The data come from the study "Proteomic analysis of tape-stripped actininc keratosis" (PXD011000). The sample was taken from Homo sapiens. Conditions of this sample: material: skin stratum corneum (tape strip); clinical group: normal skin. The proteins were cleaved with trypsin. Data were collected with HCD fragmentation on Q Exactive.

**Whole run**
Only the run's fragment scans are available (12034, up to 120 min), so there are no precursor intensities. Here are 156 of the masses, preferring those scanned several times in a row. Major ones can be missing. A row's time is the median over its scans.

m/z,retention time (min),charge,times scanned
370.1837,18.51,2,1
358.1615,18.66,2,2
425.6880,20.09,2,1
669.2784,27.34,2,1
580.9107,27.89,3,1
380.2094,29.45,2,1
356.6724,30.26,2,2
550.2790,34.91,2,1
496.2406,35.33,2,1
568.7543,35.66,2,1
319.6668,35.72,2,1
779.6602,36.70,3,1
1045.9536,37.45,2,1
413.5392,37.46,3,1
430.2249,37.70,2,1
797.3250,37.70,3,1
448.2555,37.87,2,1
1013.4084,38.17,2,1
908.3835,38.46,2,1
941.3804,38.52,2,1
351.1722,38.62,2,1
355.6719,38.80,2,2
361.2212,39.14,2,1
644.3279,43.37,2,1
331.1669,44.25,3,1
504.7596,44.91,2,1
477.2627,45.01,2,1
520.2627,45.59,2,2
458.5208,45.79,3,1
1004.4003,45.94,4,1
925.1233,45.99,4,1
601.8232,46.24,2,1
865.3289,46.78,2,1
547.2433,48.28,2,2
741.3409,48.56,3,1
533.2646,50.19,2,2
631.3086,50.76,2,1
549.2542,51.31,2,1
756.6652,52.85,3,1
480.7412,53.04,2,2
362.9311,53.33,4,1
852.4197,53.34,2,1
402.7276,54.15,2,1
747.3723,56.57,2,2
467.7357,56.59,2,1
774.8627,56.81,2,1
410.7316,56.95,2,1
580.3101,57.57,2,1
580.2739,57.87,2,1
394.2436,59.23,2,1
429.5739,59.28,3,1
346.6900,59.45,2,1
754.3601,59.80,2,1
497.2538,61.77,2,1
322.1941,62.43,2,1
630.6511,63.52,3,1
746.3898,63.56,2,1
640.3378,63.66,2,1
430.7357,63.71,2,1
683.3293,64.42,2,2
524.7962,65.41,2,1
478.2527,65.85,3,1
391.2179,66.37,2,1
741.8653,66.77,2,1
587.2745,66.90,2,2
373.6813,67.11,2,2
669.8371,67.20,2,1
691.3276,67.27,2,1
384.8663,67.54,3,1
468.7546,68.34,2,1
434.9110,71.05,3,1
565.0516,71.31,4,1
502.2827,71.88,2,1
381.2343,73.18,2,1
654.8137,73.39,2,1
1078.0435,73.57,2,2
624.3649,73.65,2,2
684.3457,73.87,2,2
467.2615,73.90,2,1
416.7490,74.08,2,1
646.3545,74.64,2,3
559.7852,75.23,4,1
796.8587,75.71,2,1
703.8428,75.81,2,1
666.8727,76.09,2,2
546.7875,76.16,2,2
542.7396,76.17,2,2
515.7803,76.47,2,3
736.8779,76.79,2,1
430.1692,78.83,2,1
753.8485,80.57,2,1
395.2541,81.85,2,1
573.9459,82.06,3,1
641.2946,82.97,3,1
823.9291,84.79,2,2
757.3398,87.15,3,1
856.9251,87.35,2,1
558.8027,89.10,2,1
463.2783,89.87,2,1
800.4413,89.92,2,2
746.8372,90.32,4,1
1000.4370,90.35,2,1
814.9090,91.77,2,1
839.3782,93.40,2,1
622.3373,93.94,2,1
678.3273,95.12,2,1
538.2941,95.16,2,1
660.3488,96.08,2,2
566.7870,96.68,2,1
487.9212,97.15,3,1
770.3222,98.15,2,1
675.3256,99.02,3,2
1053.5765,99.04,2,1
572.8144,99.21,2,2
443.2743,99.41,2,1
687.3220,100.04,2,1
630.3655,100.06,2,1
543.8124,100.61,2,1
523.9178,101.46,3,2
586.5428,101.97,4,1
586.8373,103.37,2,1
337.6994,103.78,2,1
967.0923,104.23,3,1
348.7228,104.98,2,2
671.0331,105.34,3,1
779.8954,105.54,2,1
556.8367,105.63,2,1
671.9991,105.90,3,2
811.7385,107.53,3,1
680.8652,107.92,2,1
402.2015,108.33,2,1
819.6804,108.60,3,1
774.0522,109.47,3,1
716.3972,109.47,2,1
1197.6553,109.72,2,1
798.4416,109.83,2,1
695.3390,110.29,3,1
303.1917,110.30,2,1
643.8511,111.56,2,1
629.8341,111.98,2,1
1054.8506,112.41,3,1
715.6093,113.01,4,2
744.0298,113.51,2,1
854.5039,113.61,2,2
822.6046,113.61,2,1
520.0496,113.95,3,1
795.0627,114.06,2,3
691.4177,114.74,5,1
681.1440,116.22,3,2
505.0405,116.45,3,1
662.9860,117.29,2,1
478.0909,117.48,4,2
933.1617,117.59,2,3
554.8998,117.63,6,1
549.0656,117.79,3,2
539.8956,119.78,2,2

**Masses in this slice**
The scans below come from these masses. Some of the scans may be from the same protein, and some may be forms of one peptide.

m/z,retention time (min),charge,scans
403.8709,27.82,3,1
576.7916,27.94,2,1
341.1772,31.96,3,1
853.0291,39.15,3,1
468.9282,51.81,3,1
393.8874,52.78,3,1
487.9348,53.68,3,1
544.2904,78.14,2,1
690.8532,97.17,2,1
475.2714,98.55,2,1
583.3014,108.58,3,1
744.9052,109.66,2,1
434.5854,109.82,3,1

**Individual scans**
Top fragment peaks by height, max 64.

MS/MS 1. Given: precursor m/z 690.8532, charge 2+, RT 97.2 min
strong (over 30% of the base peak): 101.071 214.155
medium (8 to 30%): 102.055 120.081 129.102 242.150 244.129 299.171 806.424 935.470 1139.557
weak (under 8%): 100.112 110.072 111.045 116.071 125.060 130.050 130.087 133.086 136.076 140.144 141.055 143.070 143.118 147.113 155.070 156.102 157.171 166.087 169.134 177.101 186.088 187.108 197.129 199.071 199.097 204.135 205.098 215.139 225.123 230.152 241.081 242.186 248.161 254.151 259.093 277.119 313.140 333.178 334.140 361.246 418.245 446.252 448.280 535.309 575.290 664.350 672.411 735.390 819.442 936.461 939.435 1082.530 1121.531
Sequence: [Carbamidomethyl]-ALGFEAAESSLTK (0.70)
Protein: BPI fold-containing family B member 1 (BPIFB1, Q8TDL5), if the peptide is right
Peaks accounted for: {"101.071": "a1", "102.055": "E immonium", "120.081": "F immonium", "129.102": "y1-H2O", "130.087": "y1-NH3", "147.113": "y1", "177.101": "internal GF-CO", "197.129": "internal LT-H2O", "205.098": "internal GF", "214.155": "a2", "215.139": "internal LT", "230.152": "y2-H2O", "242.150": "b2", "248.161": "y2", "277.119": "internal FE", "299.171": "b3", "334.140": "internal GFE", "361.246": "y3", "448.280": "y4", "535.309": "y5", "575.290": "b5", "664.350": "y6", "735.390": "y7", "806.424": "y8", "935.470": "y9", "1082.530": "y10", "1139.557": "y11"}

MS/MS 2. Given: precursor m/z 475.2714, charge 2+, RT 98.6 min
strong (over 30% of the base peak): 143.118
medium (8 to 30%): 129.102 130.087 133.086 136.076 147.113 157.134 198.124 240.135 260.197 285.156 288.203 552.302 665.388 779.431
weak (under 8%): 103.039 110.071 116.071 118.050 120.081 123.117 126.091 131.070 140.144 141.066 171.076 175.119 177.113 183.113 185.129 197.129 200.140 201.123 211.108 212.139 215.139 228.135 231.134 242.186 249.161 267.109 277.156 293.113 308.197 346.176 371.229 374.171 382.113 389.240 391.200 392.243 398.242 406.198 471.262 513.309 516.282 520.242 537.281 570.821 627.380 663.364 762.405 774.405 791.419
Sequence: [Carbamidomethyl]-LNLYELK (0.90)
Protein: Proteasome subunit beta type-3 (PSMB3, P49720)
Peaks accounted for: {"129.102": "y1-H2O", "130.087": "y1-NH3", "136.076": "Y immonium", "143.118": "a1", "147.113": "y1", "200.140": "internal NL-CO", "228.135": "internal NL", "242.186": "y2-H2O", "249.161": "internal LY-CO", "260.197": "y2", "277.156": "internal LY", "285.156": "b2", "293.113": "internal YE", "371.229": "y3-H2O", "389.240": "y3", "391.200": "internal NLY", "398.242": "b3", "406.198": "internal LYE", "520.242": "internal NLYE", "552.302": "y4", "665.388": "y5", "762.405": "y6-NH3", "779.431": "y6"}

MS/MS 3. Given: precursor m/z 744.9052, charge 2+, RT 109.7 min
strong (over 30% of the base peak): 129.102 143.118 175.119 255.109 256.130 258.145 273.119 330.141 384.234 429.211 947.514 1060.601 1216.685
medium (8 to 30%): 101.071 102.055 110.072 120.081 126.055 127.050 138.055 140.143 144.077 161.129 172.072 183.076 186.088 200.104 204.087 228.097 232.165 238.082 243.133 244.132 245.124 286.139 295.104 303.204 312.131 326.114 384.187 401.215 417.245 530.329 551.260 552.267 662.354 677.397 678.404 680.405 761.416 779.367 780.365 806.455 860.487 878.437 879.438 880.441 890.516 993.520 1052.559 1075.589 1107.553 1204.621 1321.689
Sequence: [Carbamidomethyl]-NTGVISVVTTGLDR (0.90)
Protein: Cadherin-1 (CDH1, P12830)
Peaks accounted for: {"144.077": "a1", "172.072": "b1", "175.119": "y1", "245.124": "a2", "255.109": "b2-H2O", "258.145": "internal TGV", "273.119": "b2", "286.139": "internal GLD", "312.131": "b3-H2O", "330.141": "b3", "401.215": "a4", "429.211": "b4", "662.354": "y6", "761.416": "y7", "860.487": "y8", "947.514": "y9", "1060.601": "y10", "1216.685": "y12"}

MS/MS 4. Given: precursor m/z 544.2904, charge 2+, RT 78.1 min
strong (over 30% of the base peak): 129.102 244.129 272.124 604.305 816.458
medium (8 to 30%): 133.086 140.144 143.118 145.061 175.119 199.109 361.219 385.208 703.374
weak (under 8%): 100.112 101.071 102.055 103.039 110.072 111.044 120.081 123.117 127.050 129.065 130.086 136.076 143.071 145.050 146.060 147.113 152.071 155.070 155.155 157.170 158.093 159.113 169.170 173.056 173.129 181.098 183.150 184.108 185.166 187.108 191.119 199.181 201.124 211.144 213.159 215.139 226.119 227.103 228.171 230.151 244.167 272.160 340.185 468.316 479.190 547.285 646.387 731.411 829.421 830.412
Sequence: [Carbamidomethyl]-DVLVGADSVR (0.85)
Protein: Synaptogyrin-2 (SYNGR2, O43760)
Peaks accounted for: {"101.071": "internal GA-CO", "129.065": "internal GA", "145.061": "a1", "158.093": "y1-NH3", "159.113": "internal SV-CO", "173.056": "b1", "175.119": "y1", "185.166": "internal VL-CO", "187.108": "internal SV", "213.159": "internal VL", "244.129": "a2", "272.124": "b2", "361.219": "y3", "385.208": "b3", "547.285": "y5", "604.305": "y6", "703.374": "y7", "816.458": "y8"}

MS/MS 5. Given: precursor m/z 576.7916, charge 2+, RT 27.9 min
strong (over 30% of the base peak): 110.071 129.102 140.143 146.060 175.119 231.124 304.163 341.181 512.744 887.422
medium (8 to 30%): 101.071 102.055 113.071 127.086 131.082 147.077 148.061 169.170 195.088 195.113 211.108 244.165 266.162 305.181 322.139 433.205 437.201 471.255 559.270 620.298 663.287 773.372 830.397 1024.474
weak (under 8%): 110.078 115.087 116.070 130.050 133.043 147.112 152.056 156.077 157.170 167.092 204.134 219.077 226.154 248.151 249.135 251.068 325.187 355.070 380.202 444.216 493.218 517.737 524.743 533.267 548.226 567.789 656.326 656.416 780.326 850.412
Sequence: KHGGPKDEER (0.99)
Protein: Superoxide dismutase [Cu-Zn] (SOD1, P00441)
Peaks accounted for: {"102.055": "E immonium", "110.071": "H immonium", "167.092": "internal HG-CO", "175.119": "y1", "195.088": "internal HG", "226.154": "internal PK", "248.151": "b2-H2O", "249.135": "b2-NH3", "266.162": "b2", "304.163": "y2", "341.181": "internal PKD", "380.202": "b4", "433.205": "y3", "444.216": "y8++", "512.744": "y9++", "548.226": "y4", "567.789": "parent-H2O++", "773.372": "y6", "830.397": "y7", "887.422": "y8", "1024.474": "y9"}

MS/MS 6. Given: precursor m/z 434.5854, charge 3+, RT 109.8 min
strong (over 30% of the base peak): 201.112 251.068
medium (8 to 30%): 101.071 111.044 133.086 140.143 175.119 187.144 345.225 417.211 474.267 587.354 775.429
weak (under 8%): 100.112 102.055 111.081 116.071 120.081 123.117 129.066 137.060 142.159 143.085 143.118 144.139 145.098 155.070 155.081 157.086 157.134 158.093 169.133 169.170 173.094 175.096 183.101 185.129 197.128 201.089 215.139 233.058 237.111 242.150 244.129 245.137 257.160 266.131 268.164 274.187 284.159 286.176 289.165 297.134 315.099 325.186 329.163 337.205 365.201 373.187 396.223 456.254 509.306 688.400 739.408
Sequence: GALATISTLEAVR (0.99)
Protein: Protein CREG1 (CREG1, O75629)
Peaks accounted for: {"101.071": "a2", "102.055": "E immonium", "129.066": "b2", "158.093": "y1-NH3", "175.119": "y1", "242.150": "b3", "257.160": "y2-NH3", "268.164": "internal LAT-H2O", "274.187": "y2", "286.176": "internal LAT", "345.225": "y3", "396.223": "b5-H2O", "456.254": "y4-H2O", "474.267": "y4", "509.306": "b6-H2O", "587.354": "y5", "688.400": "y6", "775.429": "y7"}

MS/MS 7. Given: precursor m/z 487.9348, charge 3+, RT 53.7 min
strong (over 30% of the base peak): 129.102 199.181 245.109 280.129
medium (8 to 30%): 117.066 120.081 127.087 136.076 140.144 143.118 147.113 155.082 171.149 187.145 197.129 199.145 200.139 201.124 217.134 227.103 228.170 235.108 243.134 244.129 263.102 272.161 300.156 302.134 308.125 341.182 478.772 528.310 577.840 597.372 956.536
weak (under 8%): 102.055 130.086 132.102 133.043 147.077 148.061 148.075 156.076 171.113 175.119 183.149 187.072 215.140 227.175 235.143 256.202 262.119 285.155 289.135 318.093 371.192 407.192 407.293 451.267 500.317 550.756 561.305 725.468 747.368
Sequence: [Carbamidomethyl]-SYVVAC[Carbamidomethyl]KPPQKK (0.60)
Protein: Ribonuclease 7 (RNASE7, Q9H1E1), if the peptide is right
Peaks accounted for: {"117.066": "a1", "129.102": "y1-H2O", "130.086": "y1-NH3", "133.043": "C(cam) immonium", "136.076": "Y immonium", "147.113": "y1", "280.129": "a2", "308.125": "b2", "407.192": "b3", "451.267": "internal KPPQ", "478.772": "y8++", "500.317": "y4", "528.310": "y9++", "577.840": "y10++", "597.372": "y5", "725.468": "y6", "956.536": "y8"}

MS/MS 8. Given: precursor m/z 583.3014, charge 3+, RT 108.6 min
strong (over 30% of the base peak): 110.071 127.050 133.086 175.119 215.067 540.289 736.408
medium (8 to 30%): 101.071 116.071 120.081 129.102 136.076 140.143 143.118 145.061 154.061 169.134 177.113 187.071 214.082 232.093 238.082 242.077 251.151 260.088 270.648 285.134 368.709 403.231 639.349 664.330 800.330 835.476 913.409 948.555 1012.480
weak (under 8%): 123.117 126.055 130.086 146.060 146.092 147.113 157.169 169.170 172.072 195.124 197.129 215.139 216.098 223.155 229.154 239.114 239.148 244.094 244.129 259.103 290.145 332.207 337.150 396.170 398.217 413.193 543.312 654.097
Sequence: [Carbamidomethyl]-DSQQFHLVPVHLDR (0.70)
Protein: Ribonuclease 7 (RNASE7, Q9H1E1), if the peptide is right
Peaks accounted for: {"101.071": "Q immonium", "110.071": "H immonium", "120.081": "F immonium", "145.061": "a1", "169.134": "internal VP-CO", "175.119": "y1", "197.129": "internal VP", "216.098": "internal SQ", "223.155": "internal HL-CO", "232.093": "a2", "242.077": "b2-H2O", "251.151": "internal HL", "260.088": "b2", "270.648": "y4++", "285.134": "internal FH", "290.145": "y2", "368.709": "y6++", "398.217": "internal FHL", "403.231": "y3", "413.193": "internal QFH", "540.289": "y4", "543.312": "y9++", "639.349": "y5", "664.330": "b11-H2O++", "736.408": "y6", "800.330": "b6", "835.476": "y7", "913.409": "b7", "948.555": "y8", "1012.480": "b8"}

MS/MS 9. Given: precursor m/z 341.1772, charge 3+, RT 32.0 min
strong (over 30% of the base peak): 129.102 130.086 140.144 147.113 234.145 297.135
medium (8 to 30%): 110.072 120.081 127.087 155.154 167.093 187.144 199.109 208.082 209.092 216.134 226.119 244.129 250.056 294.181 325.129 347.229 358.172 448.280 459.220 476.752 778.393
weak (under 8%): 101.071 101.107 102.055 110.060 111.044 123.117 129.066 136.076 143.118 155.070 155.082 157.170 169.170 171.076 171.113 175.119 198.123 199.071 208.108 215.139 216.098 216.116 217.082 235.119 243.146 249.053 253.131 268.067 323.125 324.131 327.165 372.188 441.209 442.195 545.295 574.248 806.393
Sequence: DKNTDTLSK (0.99)
Protein: Filaggrin (FLG, P20930)
Peaks accounted for: {"101.107": "K immonium", "129.102": "y1-H2O", "130.086": "y1-NH3", "147.113": "y1", "171.076": "b3-NH3++", "187.144": "internal TL-CO", "199.071": "internal TD-H2O", "215.139": "internal TL", "216.098": "internal NT", "216.134": "a2", "217.082": "internal TD", "226.119": "b2-H2O", "234.145": "y2", "243.146": "internal KN", "244.129": "b2", "347.229": "y3", "358.172": "b3", "441.209": "b4-H2O", "442.195": "b4-NH3", "448.280": "y4", "459.220": "b4", "545.295": "y5-H2O", "574.248": "b5", "778.393": "y7"}

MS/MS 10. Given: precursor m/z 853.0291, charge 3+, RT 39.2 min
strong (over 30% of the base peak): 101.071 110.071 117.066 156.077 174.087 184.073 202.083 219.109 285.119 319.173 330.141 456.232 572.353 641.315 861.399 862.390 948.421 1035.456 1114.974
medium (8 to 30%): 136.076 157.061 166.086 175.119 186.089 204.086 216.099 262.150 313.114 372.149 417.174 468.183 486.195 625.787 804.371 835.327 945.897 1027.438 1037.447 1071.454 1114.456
Sequence: [Carbamidomethyl]-SGQSSYGQHSSGSSQSSGYGQHGSR (0.75)
Protein: Filaggrin-2 (FLG2, Q5D862), if the peptide is right
Peaks accounted for: {"101.071": "Q immonium", "110.071": "H immonium", "117.066": "a1", "136.076": "Y immonium", "174.087": "a2", "175.119": "y1", "184.073": "b2-H2O", "186.089": "internal GQ", "202.083": "b2", "216.099": "internal QS", "262.150": "y2", "313.114": "b3-NH3", "319.173": "y3", "330.141": "b3", "417.174": "b4", "456.232": "y4", "486.195": "b5-H2O", "625.787": "y12++", "641.315": "y6", "804.371": "y7", "835.327": "b8-NH3", "861.399": "y8", "945.897": "y19++", "948.421": "y9", "1027.438": "y20++", "1035.456": "y10", "1114.456": "y22++"}

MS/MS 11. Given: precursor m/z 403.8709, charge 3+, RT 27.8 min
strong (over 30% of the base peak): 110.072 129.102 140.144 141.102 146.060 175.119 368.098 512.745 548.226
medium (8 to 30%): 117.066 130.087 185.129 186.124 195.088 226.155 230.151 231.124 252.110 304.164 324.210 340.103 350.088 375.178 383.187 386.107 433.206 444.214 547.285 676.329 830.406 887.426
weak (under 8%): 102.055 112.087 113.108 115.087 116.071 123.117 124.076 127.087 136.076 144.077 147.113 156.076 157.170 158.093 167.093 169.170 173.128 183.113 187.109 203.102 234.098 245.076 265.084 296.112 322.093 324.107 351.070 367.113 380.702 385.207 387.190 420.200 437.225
Compared with scan 5, the neutral mass is about 57.02 Da heavier. Recurring here: scan 5's y1, y2, y3, y4, y7, y8, y8++ and y9++. Shifted by that mass: that scan's b4 to 437.225.
Sequence: [Carbamidomethyl]-KHGGPKDEER (0.75); else KH[Carbamidomethyl]GGPKDEER (0.10)
Protein: Superoxide dismutase [Cu-Zn] (SOD1, P00441)
Peaks accounted for (first sequence): {"102.055": "E immonium", "110.072": "H immonium", "112.087": "R-NH3 immonium", "158.093": "y1-NH3", "175.119": "y1", "186.124": "b1", "252.110": "internal HGG", "304.164": "y2", "387.190": "y6++", "420.200": "b4-NH3", "433.206": "y3", "437.225": "b4", "444.214": "y8++", "512.745": "y9++", "548.226": "y4", "676.329": "y5", "830.406": "y7", "887.426": "y8"}

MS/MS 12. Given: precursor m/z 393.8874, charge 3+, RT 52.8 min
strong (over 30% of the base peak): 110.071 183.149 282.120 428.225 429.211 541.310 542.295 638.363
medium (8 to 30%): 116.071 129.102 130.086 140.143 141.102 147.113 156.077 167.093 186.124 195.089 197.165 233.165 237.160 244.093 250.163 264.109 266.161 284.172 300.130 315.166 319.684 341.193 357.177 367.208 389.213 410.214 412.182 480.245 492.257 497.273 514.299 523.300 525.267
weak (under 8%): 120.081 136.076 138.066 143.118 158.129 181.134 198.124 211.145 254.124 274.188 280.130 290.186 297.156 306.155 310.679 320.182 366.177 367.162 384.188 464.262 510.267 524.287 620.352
Sequence: [Carbamidomethyl]-KENLPISGHK (0.85)
Protein: Filaggrin (FLG, P20930)
Peaks accounted for: {"110.071": "H immonium", "129.102": "y1-H2O", "130.086": "y1-NH3", "147.113": "y1", "158.129": "a1", "167.093": "internal GH-CO", "183.149": "internal LP-CO", "186.124": "b1", "195.089": "internal GH", "211.145": "internal LP", "244.093": "internal EN", "264.109": "internal SGH-H2O", "266.161": "y2-H2O", "282.120": "internal SGH", "284.172": "y2", "297.156": "b2-H2O", "310.679": "y6-H2O++", "315.166": "b2", "319.684": "y6++", "341.193": "y3", "357.177": "internal ENL", "410.214": "y4-H2O", "412.182": "b3-NH3", "428.225": "y4", "429.211": "b3", "492.257": "internal PISGH", "514.299": "a4", "523.300": "y5-H2O", "524.287": "b4-H2O", "525.267": "b4-NH3", "541.310": "y5", "542.295": "b4", "620.352": "y6-H2O", "638.363": "y6"}

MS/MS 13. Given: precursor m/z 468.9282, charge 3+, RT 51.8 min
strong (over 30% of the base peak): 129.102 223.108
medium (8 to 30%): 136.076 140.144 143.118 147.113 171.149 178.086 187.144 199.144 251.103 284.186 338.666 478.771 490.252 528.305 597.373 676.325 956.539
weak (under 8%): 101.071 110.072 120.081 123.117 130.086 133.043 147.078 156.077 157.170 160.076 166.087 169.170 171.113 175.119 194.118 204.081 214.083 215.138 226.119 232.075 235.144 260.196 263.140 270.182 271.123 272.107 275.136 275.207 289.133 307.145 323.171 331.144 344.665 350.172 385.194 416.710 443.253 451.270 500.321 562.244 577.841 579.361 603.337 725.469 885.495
Sequence: SYVVAC[Carbamidomethyl]KPPQKK (0.99)
Protein: Ribonuclease 7 (RNASE7, Q9H1E1)
Peaks accounted for: {"101.071": "Q immonium", "129.102": "y1-H2O", "130.086": "y1-NH3", "133.043": "C(cam) immonium", "136.076": "Y immonium", "143.118": "internal VA-CO", "147.113": "y1", "171.113": "internal VA", "171.149": "internal VV-CO", "199.144": "internal VV", "204.081": "internal AC[Carbamidomethyl]-CO", "223.108": "a2", "226.119": "internal PQ", "232.075": "internal AC[Carbamidomethyl]", "235.144": "internal YV-CO", "251.103": "b2", "263.140": "internal YV", "270.182": "internal VVA", "275.207": "y2", "289.133": "internal C[Carbamidomethyl]K", "323.171": "internal PPQ", "331.144": "internal VAC[Carbamidomethyl]", "350.172": "b3", "443.253": "y7++", "451.270": "internal KPPQ", "478.771": "y8++", "500.321": "y4", "528.305": "y9++", "577.841": "y10++", "597.373": "y5", "725.469": "y6", "885.495": "y7", "956.539": "y8"}

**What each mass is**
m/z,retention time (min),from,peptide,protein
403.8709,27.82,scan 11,[Carbamidomethyl]-KHGGPKDEER (site uncertain),SOD1
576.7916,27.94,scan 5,KHGGPKDEER,SOD1
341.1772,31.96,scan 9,DKNTDTLSK,FLG
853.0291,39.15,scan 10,[Carbamidomethyl]-SGQSSYGQHSSGSSQSSGYGQHGSR (uncertain),"FLG2, if the peptide is right"
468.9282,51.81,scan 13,SYVVAC[Carbamidomethyl]KPPQKK,RNASE7
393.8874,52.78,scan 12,[Carbamidomethyl]-KENLPISGHK,FLG
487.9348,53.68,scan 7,[Carbamidomethyl]-SYVVAC[Carbamidomethyl]KPPQKK (uncertain),"RNASE7, if the peptide is right"
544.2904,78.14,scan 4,[Carbamidomethyl]-DVLVGADSVR,SYNGR2
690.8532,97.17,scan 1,[Carbamidomethyl]-ALGFEAAESSLTK (uncertain),"BPIFB1, if the peptide is right"
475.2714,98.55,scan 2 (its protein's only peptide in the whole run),[Carbamidomethyl]-LNLYELK,PSMB3 (rests on one peptide)
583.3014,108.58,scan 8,[Carbamidomethyl]-DSQQFHLVPVHLDR (uncertain),"RNASE7, if the peptide is right"
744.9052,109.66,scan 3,[Carbamidomethyl]-NTGVISVVTTGLDR,CDH1
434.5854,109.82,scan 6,GALATISTLEAVR,CREG1

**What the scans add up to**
- Scans 9 and 12: 2 peptides of Filaggrin (FLG, P20930). These scans cover residues 22-30 and 91-100 of its 4061 residues.